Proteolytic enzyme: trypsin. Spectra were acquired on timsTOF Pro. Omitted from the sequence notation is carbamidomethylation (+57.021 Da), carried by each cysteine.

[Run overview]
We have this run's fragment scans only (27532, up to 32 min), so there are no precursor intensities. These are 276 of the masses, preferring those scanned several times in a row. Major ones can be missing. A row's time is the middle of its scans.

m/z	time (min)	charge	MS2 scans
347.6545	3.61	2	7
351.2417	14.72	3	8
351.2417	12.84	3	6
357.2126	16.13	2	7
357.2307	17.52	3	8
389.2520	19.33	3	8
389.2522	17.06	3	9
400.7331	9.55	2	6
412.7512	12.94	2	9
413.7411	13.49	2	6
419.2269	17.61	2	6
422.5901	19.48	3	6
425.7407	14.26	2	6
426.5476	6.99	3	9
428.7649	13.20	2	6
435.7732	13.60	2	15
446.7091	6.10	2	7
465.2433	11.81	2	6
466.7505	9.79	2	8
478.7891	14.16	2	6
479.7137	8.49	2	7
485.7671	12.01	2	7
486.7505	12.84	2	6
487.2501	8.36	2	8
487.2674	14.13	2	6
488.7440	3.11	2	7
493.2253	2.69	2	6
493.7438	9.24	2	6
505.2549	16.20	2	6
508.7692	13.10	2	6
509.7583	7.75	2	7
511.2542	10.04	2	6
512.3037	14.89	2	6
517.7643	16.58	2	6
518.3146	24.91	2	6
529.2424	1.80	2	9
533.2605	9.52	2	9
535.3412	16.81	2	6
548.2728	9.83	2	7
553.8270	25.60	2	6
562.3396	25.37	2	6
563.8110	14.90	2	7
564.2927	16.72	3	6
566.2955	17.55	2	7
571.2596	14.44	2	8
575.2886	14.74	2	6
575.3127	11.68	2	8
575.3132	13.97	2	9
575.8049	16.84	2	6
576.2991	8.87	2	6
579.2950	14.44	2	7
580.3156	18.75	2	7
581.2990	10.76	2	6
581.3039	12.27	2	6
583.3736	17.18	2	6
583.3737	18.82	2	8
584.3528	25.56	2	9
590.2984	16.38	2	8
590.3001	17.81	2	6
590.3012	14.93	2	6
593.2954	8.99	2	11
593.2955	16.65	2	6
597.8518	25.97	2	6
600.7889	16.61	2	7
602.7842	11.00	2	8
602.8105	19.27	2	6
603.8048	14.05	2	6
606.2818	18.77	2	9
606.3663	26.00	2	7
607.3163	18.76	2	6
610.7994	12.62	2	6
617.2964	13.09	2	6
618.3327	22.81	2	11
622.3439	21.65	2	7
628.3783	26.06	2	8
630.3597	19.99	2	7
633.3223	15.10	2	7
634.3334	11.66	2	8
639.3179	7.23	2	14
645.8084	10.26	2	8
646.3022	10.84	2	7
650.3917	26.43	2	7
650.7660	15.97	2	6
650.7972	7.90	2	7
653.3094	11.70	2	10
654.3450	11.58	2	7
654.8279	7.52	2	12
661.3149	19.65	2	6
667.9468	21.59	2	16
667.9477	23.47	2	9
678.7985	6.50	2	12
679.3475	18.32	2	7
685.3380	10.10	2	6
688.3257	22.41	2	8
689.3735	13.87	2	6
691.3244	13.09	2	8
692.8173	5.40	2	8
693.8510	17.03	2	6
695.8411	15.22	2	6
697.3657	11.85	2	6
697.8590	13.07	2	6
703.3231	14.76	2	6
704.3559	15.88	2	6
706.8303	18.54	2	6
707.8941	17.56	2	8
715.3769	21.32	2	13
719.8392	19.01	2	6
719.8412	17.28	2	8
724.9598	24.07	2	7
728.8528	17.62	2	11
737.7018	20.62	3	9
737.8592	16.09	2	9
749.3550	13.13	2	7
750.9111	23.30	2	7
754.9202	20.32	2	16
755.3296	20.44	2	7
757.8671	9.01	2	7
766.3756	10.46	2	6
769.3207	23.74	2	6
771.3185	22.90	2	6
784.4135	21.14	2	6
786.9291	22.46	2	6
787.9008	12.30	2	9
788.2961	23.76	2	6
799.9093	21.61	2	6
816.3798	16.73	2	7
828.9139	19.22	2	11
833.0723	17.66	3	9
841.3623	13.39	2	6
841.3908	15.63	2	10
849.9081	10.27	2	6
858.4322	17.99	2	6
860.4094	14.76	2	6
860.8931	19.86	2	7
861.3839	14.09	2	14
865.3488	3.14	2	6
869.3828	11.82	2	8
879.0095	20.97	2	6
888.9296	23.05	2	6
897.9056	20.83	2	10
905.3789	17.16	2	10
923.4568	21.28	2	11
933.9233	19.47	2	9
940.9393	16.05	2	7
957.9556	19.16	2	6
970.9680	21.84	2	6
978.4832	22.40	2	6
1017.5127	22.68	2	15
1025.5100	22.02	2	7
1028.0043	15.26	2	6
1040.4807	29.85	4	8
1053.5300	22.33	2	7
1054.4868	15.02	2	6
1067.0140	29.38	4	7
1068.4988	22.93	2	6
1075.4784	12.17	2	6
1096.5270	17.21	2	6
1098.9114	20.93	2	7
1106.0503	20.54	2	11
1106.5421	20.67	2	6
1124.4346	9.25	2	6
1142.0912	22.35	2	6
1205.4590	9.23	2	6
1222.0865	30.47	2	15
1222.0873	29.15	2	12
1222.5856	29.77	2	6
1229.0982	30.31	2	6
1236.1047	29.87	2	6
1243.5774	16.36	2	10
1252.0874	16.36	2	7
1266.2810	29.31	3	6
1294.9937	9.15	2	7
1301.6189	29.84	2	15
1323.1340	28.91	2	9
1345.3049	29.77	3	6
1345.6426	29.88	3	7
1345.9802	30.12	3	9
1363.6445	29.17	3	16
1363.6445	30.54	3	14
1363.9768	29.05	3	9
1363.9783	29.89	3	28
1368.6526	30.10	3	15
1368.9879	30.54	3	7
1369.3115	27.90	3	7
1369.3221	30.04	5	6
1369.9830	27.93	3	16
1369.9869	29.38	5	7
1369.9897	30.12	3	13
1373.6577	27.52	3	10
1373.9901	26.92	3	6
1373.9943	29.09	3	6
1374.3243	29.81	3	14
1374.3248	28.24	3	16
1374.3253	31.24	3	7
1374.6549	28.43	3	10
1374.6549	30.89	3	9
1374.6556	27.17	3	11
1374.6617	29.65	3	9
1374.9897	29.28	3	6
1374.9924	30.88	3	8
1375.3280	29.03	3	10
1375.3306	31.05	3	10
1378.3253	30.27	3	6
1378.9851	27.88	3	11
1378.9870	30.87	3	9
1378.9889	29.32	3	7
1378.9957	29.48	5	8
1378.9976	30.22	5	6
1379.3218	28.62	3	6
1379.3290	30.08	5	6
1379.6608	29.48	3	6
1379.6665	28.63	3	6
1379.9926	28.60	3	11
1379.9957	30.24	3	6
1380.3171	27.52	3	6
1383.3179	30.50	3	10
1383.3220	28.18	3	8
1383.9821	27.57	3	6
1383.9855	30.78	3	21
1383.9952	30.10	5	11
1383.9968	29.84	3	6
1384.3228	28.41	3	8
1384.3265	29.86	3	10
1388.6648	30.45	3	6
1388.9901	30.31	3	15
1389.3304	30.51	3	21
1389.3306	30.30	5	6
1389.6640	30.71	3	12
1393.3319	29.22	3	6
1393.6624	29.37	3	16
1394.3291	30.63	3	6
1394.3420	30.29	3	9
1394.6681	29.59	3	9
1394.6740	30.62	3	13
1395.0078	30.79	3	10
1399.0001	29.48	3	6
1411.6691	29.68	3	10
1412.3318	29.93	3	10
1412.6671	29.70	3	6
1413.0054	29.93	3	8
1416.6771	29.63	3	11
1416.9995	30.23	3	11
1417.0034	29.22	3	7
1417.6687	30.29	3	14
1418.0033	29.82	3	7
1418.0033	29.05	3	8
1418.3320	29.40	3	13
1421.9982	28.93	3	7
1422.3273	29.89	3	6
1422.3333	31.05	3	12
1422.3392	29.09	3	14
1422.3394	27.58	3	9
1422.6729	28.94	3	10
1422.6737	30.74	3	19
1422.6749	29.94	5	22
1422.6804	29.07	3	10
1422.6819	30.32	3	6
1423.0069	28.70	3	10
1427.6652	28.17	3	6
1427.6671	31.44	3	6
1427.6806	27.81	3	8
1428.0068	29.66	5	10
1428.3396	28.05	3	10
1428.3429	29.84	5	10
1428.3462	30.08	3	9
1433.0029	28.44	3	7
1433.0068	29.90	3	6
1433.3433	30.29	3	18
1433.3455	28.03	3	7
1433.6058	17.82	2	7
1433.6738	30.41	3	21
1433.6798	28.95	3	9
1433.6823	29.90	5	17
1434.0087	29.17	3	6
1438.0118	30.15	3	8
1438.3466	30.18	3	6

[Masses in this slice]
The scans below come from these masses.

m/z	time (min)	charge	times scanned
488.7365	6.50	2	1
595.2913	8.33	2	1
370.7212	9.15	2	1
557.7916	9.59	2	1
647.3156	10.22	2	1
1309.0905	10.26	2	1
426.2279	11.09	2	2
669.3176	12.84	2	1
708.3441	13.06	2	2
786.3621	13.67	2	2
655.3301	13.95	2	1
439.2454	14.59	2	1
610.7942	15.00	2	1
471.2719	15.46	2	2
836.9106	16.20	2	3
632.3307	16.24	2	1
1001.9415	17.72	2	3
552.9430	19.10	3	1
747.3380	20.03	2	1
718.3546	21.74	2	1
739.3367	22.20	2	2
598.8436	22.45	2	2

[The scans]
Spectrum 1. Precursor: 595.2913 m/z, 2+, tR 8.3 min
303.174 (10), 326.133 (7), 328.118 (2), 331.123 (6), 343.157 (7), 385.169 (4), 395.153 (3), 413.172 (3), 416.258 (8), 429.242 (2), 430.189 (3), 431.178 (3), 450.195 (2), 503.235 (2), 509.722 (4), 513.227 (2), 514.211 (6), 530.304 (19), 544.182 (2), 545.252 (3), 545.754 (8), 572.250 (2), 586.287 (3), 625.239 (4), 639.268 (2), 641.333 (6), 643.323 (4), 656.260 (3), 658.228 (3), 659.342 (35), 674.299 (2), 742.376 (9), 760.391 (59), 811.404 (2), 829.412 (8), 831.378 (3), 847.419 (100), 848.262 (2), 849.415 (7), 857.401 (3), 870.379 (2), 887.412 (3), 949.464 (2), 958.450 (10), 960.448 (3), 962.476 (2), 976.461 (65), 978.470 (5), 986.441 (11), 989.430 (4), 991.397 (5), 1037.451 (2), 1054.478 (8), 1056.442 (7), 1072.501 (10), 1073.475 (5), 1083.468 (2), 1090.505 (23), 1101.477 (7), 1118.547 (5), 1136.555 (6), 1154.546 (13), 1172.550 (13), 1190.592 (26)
Proposed peptides:
1) VNESTENIGAR | 99%
Interpreted peaks: y8 at 847.419 | y9 at 976.461 | y7 at 760.391 | y6 at 659.342 | y10 at 1090.505 | y5 at 530.304 | y9-H2O at 958.450 | y3 at 303.174 | y10-H2O at 1072.501 | y7-H2O at 742.376 | y10²⁺ at 545.754 | y4 at 416.258 | y8-H2O at 829.412 | b3 at 343.157 | b3-NH3 at 326.133 | int. NES at 331.123 | y6-H2O at 641.333 | b5-NH3 at 514.211 | y10-NH3 at 1073.475 | p-H2O²⁺ at 586.287 | b4 at 430.189 | b8 at 887.412 | b5-H2O at 513.227 | b8-NH3 at 870.379

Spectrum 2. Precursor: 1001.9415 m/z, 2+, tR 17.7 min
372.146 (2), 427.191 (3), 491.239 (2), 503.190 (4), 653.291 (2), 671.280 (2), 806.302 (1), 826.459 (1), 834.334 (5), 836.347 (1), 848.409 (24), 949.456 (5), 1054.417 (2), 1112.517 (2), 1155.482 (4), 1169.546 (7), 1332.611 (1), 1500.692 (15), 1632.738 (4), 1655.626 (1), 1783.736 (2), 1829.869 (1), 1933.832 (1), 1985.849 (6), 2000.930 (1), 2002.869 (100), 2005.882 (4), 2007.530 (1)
Proposed peptides:
1) AQGDMPAYGYTPPYTDGAK | 90%
Interpreted peaks: p at 2002.869 | y8 at 848.409 | y14 at 1500.692 | y11 at 1169.546 | b8 at 834.334 | y9 at 949.456 | b5 at 503.190 | b11 at 1155.482 | y10 at 1112.517 | y5 at 491.239 | b7 at 671.280 | b4 at 372.146 | int. PAYGYT at 653.291 | b10 at 1054.417 | y12 at 1332.611

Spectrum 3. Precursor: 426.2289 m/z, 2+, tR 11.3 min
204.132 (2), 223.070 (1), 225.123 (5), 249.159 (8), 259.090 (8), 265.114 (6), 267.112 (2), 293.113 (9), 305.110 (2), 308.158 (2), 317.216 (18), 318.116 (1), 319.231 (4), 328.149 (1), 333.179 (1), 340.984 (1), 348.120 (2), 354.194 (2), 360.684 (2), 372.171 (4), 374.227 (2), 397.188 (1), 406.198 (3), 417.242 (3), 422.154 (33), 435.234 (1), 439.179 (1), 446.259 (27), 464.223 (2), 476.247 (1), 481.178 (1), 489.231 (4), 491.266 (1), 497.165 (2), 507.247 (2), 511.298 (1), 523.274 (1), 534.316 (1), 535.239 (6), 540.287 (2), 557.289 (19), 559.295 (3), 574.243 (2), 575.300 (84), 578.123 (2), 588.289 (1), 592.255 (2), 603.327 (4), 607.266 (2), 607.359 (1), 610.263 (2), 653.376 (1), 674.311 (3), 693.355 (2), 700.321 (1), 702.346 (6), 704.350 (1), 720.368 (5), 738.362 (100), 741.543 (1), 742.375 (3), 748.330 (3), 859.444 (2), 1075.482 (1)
Proposed peptides:
1) LYEELGK | 99%
Interpreted peaks: y6 at 738.362 | y5 at 575.300 | int. YEE at 422.154 | y4 at 446.259 | y5-H2O at 557.289 | y3 at 317.216 | int. YE at 293.113 | a2 at 249.159 | int. EE at 259.090 | b4 at 535.239 | b3 at 406.198 | y2 at 204.132 | y6-H2O²⁺ at 360.684

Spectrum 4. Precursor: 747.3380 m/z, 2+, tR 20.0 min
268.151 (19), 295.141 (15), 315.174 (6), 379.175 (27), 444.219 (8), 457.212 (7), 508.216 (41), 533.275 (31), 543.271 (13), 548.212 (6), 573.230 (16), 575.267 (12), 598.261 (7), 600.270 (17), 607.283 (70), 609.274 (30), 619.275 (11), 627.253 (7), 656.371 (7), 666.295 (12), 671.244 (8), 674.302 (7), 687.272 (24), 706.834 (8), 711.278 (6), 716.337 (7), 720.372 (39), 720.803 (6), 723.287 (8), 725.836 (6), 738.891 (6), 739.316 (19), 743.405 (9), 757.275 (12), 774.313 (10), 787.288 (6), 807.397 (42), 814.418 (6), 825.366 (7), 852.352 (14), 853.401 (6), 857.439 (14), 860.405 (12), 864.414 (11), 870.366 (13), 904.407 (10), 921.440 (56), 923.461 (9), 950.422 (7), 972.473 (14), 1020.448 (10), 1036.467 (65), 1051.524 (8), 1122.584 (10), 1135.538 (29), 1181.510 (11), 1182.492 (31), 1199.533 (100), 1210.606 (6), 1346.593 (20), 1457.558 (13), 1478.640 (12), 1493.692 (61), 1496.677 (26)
Proposed peptides:
1) FFYDNSLVEGM(ox)R | 99%
Interpreted peaks: y10 at 1199.533 | y5 at 607.283 | y9 at 1036.467 | y8 at 921.440 | y7 at 807.397 | y4 at 508.216 | y6 at 720.372 | y10-NH3 at 1182.492 | y10-CH4SO at 1135.538 | y3 at 379.175 | b5 at 687.272 | y11 at 1346.593 | y10²⁺ at 600.270 | b4 at 573.230 | b2 at 295.141 | y9-CH4SO at 972.473 | y8-CH4SO at 857.439 | b7-NH3 at 870.366 | b6-NH3 at 757.275 | y10-H2O at 1181.510 | b6 at 774.313 | y8-NH3 at 904.407 | y7-CH4SO at 743.405 | y4-CH4SO at 444.219 | y6-CH4SO at 656.371 | y3-CH4SO at 315.174

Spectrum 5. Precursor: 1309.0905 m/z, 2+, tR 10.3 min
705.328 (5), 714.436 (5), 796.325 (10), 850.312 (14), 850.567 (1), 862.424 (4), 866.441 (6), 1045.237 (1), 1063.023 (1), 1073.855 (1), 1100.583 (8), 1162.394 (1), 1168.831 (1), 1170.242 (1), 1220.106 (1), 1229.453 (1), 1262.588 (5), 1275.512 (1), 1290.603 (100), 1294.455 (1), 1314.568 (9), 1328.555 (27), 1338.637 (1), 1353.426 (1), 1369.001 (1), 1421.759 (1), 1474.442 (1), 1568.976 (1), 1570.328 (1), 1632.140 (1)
Proposed peptides: no confident match

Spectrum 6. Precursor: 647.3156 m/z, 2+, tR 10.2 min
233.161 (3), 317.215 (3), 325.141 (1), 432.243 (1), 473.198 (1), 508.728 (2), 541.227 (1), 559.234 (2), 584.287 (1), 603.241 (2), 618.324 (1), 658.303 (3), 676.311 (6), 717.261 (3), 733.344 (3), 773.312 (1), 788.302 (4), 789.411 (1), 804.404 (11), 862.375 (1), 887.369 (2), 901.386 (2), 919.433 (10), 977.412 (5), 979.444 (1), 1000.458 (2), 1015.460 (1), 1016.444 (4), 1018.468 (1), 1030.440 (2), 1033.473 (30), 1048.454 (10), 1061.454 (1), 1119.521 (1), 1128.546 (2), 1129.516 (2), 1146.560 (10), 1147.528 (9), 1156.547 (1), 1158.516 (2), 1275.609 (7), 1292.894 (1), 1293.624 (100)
Proposed peptides:
1) FLNDKDEDAVK | 99%
Interpreted peaks: p at 1293.624 | y9 at 1033.473 | y7 at 804.404 | y10 at 1146.560 | y8 at 919.433 | b9 at 1048.454 | b10 at 1147.528 | y6 at 676.311 | b8 at 977.412 | y9-NH3 at 1016.444 | y6-H2O at 658.303 | b6 at 733.344 | y3 at 317.215 | a2 at 233.161 | b10-H2O at 1129.516 | y10-H2O at 1128.546 | y9-NH3²⁺ at 508.728 | b9-H2O at 1030.440 | b5 at 618.324 | y4 at 432.243 | b4-NH3 at 473.198 | y9-H2O at 1015.460 | a10 at 1119.521

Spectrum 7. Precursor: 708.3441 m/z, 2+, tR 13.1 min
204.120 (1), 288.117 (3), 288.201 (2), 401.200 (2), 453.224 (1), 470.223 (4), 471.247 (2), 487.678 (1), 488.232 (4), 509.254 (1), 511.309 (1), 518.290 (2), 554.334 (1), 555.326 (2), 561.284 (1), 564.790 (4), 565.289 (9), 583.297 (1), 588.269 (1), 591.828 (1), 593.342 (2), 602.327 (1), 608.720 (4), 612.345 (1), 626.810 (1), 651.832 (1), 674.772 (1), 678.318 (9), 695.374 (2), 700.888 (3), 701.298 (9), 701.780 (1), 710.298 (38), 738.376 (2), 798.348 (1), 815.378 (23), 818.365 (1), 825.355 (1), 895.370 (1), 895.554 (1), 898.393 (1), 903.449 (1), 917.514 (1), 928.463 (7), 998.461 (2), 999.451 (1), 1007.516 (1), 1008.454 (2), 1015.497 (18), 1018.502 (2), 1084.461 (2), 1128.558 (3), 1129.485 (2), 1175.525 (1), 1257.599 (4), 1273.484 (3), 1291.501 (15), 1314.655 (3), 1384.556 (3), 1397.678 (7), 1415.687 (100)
Proposed peptides:
1) TGELSIHCTELR | 99%
Interpreted peaks: p at 1415.687 | y6 at 815.378 | y8 at 1015.497 | y5 at 678.318 | y7 at 928.463 | b5-H2O at 470.223 | b5 at 488.232 | y9²⁺ at 564.790 | b3 at 288.117 | b4 at 401.200 | y2 at 288.201 | b7 at 738.376 | y4 at 518.290 | y8-NH3 at 998.461 | y6-NH3 at 798.348 | b9 at 999.451 | b8 at 898.393

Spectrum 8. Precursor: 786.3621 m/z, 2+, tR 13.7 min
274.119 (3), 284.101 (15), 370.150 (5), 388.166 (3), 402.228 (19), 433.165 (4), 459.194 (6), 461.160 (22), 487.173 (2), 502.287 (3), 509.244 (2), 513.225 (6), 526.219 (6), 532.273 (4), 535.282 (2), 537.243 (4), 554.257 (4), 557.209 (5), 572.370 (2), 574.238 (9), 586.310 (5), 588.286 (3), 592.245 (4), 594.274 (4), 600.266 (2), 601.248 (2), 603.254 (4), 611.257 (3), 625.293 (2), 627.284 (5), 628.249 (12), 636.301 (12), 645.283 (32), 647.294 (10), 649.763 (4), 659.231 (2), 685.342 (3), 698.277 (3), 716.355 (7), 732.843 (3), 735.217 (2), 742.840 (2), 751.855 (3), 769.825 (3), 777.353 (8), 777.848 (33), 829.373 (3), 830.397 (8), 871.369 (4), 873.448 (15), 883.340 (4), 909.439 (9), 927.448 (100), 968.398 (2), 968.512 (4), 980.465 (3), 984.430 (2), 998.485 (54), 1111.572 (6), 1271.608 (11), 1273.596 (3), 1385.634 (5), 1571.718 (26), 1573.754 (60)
Proposed peptides:
1) WNCLAPNAGGEPTGK | 99%
Interpreted peaks: y10 at 927.448 | y11 at 998.485 | p-NH3²⁺ at 777.848 | b5 at 645.283 | p at 1571.718 | b3 at 461.160 | y4 at 402.228 | b2-NH3 at 284.101 | b5-NH3 at 628.249 | y13²⁺ at 636.301 | y13 at 1271.608 | b4 at 574.238 | y10-H2O at 909.439 | p-H2O²⁺ at 777.353 | y9 at 830.397 | y8 at 716.355 | int. PNAGGE at 526.219 | y12 at 1111.572 | b4-NH3 at 557.209 | y14 at 1385.634 | a3 at 433.165 | int. NCL at 388.166 | y11-H2O at 980.465 | y6 at 588.286 | int. CL at 274.119 | b9 at 984.430

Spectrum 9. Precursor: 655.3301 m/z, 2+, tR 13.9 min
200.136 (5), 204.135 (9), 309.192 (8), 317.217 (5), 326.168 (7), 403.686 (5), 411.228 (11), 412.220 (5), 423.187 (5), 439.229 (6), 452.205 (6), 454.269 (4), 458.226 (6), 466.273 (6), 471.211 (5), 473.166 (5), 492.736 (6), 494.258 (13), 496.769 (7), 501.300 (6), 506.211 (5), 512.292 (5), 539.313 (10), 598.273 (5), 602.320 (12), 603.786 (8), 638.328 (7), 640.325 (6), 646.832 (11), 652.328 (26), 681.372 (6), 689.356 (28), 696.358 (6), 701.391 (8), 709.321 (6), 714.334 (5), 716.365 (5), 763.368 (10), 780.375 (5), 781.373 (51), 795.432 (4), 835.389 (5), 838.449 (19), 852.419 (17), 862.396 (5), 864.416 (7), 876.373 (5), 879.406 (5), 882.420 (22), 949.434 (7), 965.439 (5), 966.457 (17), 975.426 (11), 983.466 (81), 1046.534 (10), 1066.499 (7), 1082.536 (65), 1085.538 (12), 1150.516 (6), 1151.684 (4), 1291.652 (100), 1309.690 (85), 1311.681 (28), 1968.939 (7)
Proposed peptides:
1) QVVTTEGYDLGK | 99%
Interpreted peaks: y9 at 983.466 | y10 at 1082.536 | y7 at 781.373 | y6 at 652.328 | y8 at 882.420 | b4-NH3 at 411.228 | y7-H2O at 763.368 | y2 at 204.135 | b3-H2O at 309.192 | y8-H2O at 864.416 | b6-H2O at 640.325 | a2 at 200.136 | y3 at 317.217

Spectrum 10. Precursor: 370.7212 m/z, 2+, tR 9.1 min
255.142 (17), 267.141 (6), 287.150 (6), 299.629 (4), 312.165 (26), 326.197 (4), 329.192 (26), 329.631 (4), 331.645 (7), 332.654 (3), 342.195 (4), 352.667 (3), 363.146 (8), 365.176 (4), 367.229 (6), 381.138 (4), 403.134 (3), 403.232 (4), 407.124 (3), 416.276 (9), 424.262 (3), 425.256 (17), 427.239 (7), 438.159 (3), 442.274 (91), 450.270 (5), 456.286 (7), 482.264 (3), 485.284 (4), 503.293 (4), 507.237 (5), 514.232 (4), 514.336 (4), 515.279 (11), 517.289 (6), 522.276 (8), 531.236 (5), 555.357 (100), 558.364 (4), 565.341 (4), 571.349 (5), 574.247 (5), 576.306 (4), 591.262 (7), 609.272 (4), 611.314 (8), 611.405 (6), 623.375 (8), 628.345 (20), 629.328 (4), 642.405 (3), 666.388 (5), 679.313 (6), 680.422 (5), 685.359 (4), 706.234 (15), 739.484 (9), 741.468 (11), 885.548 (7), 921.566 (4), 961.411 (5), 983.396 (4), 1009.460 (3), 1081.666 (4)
Proposed peptides:
1) GQILGPR | 90%
Interpreted peaks: y5 at 555.357 | y4 at 442.274 | y3 at 329.192 | y3-NH3 at 312.165 | y2-NH3 at 255.142 | y4-NH3 at 425.256 | y6-NH3 at 666.388

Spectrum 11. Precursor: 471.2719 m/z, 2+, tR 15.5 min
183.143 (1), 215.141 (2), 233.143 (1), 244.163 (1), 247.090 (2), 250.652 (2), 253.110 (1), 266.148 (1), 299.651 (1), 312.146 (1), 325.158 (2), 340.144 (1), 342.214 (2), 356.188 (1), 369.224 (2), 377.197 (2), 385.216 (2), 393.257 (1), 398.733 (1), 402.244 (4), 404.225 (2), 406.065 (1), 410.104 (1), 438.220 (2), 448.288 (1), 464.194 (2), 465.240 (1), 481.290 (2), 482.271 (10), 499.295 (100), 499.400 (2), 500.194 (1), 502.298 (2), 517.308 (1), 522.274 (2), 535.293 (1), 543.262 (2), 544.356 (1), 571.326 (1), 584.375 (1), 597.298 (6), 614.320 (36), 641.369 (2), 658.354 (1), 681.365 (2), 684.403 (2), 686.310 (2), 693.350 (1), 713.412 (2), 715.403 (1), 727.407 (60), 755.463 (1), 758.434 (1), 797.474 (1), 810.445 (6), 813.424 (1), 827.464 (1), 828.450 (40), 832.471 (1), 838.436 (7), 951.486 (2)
Proposed peptides:
1) LTIDPINR | 99%
Interpreted peaks: y4 at 499.295 | y6 at 727.407 | y7 at 828.450 | y5 at 614.320 | y4-NH3 at 482.271 | y5-NH3 at 597.298 | y7-H2O at 810.445 | y3 at 402.244 | b2 at 215.141 | y3-NH3 at 385.216

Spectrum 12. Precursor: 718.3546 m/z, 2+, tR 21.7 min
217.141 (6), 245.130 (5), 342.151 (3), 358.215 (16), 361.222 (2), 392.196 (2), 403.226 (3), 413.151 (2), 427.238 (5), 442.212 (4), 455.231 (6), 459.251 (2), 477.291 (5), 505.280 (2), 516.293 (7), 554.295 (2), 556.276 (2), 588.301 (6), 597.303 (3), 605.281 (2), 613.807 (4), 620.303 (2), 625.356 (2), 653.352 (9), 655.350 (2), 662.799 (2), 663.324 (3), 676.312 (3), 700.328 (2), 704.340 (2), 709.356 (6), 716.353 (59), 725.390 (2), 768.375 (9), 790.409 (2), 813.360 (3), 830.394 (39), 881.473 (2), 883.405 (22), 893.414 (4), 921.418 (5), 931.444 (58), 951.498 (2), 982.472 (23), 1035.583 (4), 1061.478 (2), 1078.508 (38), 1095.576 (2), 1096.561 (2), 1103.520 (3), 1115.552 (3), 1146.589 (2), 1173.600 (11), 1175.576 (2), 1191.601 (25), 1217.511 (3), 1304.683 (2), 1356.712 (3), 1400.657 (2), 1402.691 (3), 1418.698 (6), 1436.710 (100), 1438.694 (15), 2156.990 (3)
Proposed peptides:
1) MLLFTNPTDVER | 90%
Interpreted peaks: y6 at 716.353 | y8 at 931.444 | y7 at 830.394 | y9 at 1078.508 | y10 at 1191.601 | b3 at 358.215 | p-H2O²⁺ at 709.356 | b2 at 245.130 | y3 at 403.226 | b10-NH3 at 1115.552 | y7-NH3 at 813.360 | b4 at 505.280 | y11 at 1304.683 | y9-NH3 at 1061.478

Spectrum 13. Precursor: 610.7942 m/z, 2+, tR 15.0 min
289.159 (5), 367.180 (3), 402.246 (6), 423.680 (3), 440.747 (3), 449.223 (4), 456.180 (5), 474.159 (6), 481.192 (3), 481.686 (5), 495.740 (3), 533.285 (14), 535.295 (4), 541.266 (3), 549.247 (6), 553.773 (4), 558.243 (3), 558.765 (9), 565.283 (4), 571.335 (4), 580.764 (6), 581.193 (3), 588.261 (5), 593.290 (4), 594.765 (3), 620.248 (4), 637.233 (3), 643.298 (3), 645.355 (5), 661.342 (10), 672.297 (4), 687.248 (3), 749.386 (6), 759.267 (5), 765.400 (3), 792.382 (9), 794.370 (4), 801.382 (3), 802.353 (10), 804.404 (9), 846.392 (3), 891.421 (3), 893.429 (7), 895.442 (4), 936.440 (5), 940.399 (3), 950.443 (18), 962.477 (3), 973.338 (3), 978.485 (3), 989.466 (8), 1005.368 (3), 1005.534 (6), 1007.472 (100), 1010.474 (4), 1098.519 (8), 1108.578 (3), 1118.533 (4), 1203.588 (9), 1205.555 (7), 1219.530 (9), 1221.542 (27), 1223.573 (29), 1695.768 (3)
Proposed peptides:
1) NVGGTMQMLGGR | 99%
Interpreted peaks: y10 at 1007.472 | y9 at 950.443 | y5 at 533.285 | y6 at 661.342 | y7 at 792.382 | y8 at 893.429 | y4 at 402.246 | y3 at 289.159 | y11²⁺ at 553.773

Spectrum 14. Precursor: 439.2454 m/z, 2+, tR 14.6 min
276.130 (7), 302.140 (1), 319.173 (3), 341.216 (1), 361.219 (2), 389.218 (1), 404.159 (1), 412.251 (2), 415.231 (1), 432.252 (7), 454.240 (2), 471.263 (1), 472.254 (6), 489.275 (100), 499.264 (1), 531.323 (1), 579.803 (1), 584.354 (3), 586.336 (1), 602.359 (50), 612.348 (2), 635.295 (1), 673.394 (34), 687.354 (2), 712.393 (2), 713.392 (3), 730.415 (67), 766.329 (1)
Proposed peptides:
1) FGAIGIGSR | 99%
Interpreted peaks: y5 at 489.275 | y8 at 730.415 | y6 at 602.359 | y7 at 673.394 | y4 at 432.252 | b3 at 276.130 | y5-NH3 at 472.254 | y8-NH3 at 713.392 | y3 at 319.173 | y6-H2O at 584.354 | a4 at 361.219 | y8-H2O at 712.393 | y4-NH3 at 415.231 | b4 at 389.218 | y5-H2O at 471.263 | int. IGIG at 341.216 | y3-NH3 at 302.140

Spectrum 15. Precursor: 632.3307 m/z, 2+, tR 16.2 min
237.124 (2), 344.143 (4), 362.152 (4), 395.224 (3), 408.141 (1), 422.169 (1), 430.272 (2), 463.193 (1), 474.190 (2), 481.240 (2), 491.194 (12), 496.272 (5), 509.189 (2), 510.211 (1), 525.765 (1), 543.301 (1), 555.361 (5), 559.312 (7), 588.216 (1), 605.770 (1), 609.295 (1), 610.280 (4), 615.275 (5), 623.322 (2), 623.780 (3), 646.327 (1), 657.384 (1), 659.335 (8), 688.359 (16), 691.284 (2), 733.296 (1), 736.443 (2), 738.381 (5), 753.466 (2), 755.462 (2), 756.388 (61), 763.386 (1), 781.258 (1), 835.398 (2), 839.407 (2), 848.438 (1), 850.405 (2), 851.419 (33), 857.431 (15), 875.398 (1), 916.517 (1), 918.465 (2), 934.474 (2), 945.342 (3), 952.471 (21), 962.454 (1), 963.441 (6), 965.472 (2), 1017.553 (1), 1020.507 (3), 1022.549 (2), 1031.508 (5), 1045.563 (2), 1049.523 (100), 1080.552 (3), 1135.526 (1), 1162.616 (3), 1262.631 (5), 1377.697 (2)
Proposed peptides:
1) TLPTYEEAIAR | 99%
Interpreted peaks: y9 at 1049.523 | y7 at 851.419 | y8 at 952.471 | y6 at 688.359 | y5 at 559.312 | y9-H2O at 1031.508 | y10 at 1162.616 | b4-H2O at 395.224 | y8-H2O at 934.474 | y4 at 430.272 | p-H2O²⁺ at 623.322

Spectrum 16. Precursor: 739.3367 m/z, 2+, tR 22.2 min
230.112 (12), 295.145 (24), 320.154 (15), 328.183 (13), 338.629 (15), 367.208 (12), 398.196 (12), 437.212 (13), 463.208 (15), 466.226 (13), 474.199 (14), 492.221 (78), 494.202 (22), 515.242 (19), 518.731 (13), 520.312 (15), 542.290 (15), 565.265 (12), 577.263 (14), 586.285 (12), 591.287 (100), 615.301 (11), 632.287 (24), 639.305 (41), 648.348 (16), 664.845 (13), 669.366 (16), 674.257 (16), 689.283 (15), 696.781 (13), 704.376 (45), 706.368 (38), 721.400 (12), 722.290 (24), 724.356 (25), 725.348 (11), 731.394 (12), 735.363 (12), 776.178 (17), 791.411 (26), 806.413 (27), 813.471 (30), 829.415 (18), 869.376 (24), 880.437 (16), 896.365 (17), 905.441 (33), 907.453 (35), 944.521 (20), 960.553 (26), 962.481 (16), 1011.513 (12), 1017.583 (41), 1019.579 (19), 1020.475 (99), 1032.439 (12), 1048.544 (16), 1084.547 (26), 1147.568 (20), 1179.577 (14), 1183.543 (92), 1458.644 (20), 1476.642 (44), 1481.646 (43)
Compared with scan 4, this peptide measures about 16.00 Da lighter. Recurring here: scan 4's b2. Shifted by that mass: scan 4's y4 to 492.221, y5 to 591.287, y6 to 704.376, y7 to 791.411, y8 to 905.441.
Proposed peptides:
1) FFYDNSLVEGMR | 99%
Interpreted peaks: y5 at 591.287 | y9 at 1020.475 | y10 at 1183.543 | y4 at 492.221 | y6 at 704.376 | y8 at 905.441 | y7 at 791.411 | b7-H2O at 869.376 | b2 at 295.145

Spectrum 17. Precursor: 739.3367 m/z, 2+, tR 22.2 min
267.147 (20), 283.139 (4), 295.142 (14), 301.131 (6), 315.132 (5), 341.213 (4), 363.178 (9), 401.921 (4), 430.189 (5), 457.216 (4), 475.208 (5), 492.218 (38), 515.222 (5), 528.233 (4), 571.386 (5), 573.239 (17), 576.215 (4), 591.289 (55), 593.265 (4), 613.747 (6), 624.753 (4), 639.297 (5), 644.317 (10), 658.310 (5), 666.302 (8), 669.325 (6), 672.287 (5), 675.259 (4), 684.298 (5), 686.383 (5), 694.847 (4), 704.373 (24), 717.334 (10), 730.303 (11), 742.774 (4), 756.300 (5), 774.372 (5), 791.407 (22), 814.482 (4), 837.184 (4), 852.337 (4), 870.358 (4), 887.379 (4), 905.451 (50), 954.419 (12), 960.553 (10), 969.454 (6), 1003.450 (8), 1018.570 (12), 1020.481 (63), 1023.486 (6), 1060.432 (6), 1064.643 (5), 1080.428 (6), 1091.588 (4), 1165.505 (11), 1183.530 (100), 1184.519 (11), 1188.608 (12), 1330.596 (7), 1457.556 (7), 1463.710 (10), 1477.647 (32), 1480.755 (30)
Same precursor as scan 16 and at about the same time. The peaks in common include that scan's b2, y4, y5, y6, y7, y8, y9 and y10.
Proposed peptides:
1) FFYDNSLVEGMR | 99%
Interpreted peaks: y10 at 1183.530 | y9 at 1020.481 | y5 at 591.289 | y8 at 905.451 | y4 at 492.218 | y6 at 704.373 | y7 at 791.407 | a2 at 267.147 | b4 at 573.239 | b2 at 295.142 | y10-H2O at 1165.505 | y3 at 363.178 | y9-NH3 at 1003.450 | y11 at 1330.596 | b8-NH3 at 969.454 | y7-NH3 at 774.372 | int. DNSL at 430.189 | b6-H2O at 756.300 | b7-NH3 at 870.358 | b7 at 887.379

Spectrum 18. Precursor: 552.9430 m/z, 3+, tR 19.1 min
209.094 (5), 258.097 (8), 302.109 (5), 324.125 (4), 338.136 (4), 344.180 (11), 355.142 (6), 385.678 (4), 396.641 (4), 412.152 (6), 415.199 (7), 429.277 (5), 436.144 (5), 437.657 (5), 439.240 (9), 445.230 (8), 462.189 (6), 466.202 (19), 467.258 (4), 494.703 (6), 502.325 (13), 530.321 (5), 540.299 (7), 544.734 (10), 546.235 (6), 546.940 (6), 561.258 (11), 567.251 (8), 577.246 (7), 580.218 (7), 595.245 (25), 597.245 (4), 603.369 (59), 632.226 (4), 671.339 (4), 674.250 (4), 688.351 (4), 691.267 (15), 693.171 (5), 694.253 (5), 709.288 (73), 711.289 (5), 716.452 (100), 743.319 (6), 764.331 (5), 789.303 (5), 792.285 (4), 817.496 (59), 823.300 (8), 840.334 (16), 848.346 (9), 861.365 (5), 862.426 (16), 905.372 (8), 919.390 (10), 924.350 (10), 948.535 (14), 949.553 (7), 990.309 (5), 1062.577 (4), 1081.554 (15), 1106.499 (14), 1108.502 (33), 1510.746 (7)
Proposed peptides:
1) HAEQENMTLTELIK | 99%
Interpreted peaks: y6 at 716.452 | b6 at 709.288 | y7 at 817.496 | y5 at 603.369 | b5 at 595.245 | b4 at 466.202 | b7 at 840.334 | b6-H2O at 691.267 | y8 at 948.535 | y4 at 502.325 | int. LTE at 344.180 | b8-NH3 at 924.350 | b7-NH3 at 823.300 | a5 at 567.251 | int. TLTE at 445.230 | b13 at 1510.746 | b5-H2O at 577.246 | b8-H2O²⁺ at 462.189 | p-H2O³⁺ at 546.940 | b6²⁺ at 355.142 | b7-NH3²⁺ at 412.152 | y9 at 1062.577

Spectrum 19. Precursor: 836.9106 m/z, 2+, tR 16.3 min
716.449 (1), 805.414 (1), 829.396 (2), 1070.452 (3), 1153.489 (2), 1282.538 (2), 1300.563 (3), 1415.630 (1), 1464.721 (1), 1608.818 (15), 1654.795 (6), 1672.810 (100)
Proposed peptides:
1) HAEQENM(ox)TLTELIK | 90%
Interpreted peaks: p at 1672.810 | b11 at 1300.563 | b9 at 1070.452 | b11-H2O at 1282.538 | b10-H2O at 1153.489 | y6 at 716.449 | y12 at 1464.721

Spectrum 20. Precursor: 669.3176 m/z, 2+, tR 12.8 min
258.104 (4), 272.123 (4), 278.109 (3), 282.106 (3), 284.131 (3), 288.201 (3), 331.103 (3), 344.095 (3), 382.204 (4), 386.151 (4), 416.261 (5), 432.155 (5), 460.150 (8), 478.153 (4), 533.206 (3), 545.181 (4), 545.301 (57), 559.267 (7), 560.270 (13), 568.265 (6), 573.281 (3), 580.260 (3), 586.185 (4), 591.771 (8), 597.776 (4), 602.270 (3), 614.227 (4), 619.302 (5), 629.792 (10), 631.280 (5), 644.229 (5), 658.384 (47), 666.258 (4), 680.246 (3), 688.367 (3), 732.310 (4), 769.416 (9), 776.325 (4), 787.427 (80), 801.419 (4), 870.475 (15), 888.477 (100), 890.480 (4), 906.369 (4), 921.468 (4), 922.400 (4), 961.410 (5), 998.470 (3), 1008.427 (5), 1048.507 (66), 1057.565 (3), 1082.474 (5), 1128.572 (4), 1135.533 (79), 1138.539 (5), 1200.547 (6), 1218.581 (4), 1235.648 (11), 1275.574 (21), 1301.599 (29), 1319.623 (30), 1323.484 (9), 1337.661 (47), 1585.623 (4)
Proposed peptides:
1) TTSCTEIEQLR | 99%
Interpreted peaks: y7 at 888.477 | y6 at 787.427 | y9 at 1135.533 | y8 at 1048.507 | y4 at 545.301 | y5 at 658.384 | y7-H2O at 870.475 | y6-H2O at 769.416 | y9-H2O²⁺ at 559.267 | y9²⁺ at 568.265 | b4-H2O at 432.155 | y3 at 416.261 | y10-H2O at 1218.581 | b3-H2O at 272.123 | y2 at 288.201 | b6 at 680.246 | b5-H2O at 533.206

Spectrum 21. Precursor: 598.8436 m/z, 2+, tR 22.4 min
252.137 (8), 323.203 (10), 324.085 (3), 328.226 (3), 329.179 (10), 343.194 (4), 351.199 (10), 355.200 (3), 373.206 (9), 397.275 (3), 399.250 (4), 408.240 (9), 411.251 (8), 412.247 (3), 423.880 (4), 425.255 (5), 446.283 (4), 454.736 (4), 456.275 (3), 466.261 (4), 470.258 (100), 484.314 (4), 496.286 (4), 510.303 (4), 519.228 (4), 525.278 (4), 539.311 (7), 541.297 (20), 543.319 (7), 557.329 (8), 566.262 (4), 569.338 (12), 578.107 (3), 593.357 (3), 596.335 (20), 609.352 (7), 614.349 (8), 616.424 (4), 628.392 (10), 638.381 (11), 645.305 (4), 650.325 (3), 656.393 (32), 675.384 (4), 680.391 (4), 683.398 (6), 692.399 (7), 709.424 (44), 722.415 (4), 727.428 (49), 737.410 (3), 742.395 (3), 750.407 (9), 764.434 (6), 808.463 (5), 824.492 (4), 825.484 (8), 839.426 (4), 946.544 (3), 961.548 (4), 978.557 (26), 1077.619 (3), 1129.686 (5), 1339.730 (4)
Proposed peptides:
1) TLLTQVAPPGVT | 99%
Interpreted peaks: y5 at 470.258 | b7 at 727.428 | b7-H2O at 709.424 | b6 at 656.393 | b10 at 978.557 | y6 at 541.297 | b6-H2O at 638.381 | int. TQV at 329.179 | int. PPGV at 351.199 | y4 at 373.206 | y8-H2O at 750.407 | b4-H2O at 411.251 | b5 at 557.329 | b5-H2O at 539.311 | int. LTQ at 343.194 | b10-NH3 at 961.548 | b8 at 824.492 | y4-H2O at 355.200 | b3 at 328.226 | b11 at 1077.619

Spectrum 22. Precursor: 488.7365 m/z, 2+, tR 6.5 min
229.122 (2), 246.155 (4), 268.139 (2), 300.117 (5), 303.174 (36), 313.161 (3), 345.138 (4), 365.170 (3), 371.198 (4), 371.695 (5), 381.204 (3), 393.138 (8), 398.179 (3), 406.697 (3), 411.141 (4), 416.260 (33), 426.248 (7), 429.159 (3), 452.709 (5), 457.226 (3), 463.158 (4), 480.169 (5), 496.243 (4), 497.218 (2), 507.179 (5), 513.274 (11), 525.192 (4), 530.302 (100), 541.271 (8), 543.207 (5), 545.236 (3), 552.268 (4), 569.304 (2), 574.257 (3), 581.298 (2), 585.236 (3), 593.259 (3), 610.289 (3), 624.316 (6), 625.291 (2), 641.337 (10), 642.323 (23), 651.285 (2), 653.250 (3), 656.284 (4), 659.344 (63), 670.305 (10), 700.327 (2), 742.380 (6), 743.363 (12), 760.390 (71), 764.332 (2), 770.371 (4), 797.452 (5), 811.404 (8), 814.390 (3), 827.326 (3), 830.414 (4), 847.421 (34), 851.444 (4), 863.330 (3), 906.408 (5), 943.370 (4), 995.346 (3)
Relative to scan 1, the neutral mass is about 213.11 Da lighter. Shared peaks include that scan's y3, y4, y5, y6, y7 and y8.
Proposed peptides:
1) ESTENIGAR | 99%
Interpreted peaks: y5 at 530.302 | y7 at 760.390 | y6 at 659.344 | y3 at 303.174 | y8 at 847.421 | y4 at 416.260 | y6-NH3 at 642.323 | y7-NH3 at 743.363 | y5-NH3 at 513.274 | y6-H2O at 641.337 | y7-H2O at 742.380 | y7-H2O²⁺ at 371.695 | b5-H2O at 543.207 | b3-H2O at 300.117 | y2 at 246.155 | b6-H2O at 656.284 | int. TEN at 345.138 | b4-H2O at 429.159

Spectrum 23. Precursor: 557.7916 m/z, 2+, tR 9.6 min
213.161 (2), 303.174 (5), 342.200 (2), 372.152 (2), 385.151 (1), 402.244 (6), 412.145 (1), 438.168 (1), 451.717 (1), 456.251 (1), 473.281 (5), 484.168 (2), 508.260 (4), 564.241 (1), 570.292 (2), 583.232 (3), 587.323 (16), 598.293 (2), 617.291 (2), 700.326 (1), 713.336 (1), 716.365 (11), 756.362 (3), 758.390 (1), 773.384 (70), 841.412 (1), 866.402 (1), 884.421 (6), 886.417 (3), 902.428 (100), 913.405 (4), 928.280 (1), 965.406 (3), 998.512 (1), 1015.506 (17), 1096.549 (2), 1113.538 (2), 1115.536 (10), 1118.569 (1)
Proposed peptides:
1) VLEGENAVQR | 99%
Interpreted peaks: y8 at 902.428 | y7 at 773.384 | y9 at 1015.506 | y5 at 587.323 | y6 at 716.365 | y8-H2O at 884.421 | y3 at 402.244 | y2 at 303.174 | y4 at 473.281 | y9²⁺ at 508.260 | y7-NH3 at 756.362 | y5-NH3 at 570.292 | int. GENA at 372.152 | b3 at 342.200 | b2 at 213.161 | b7 at 713.336 | y8²⁺ at 451.717 | y4-NH3 at 456.251

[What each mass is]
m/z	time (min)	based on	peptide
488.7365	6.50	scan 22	ESTENIGAR
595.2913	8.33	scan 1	VNESTENIGAR
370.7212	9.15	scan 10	GQILGPR
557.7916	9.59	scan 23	VLEGENAVQR
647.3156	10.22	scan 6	FLNDKDEDAVK
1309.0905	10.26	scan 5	unassigned
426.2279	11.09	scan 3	LYEELGK
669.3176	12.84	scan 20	TTSCTEIEQLR
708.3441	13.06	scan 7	TGELSIHCTELR
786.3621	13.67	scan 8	WNCLAPNAGGEPTGK
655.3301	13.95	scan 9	QVVTTEGYDLGK
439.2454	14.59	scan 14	FGAIGIGSR
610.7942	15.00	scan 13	NVGGTMQMLGGR
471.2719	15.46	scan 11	LTIDPINR
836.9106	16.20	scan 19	HAEQENM(ox)TLTELIK
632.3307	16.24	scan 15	TLPTYEEAIAR
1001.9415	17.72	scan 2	AQGDMPAYGYTPPYTDGAK
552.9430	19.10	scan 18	HAEQENMTLTELIK
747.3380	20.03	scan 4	FFYDNSLVEGM(ox)R
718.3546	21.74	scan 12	MLLFTNPTDVER
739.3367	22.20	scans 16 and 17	FFYDNSLVEGMR
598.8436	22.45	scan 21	TLLTQVAPPGVT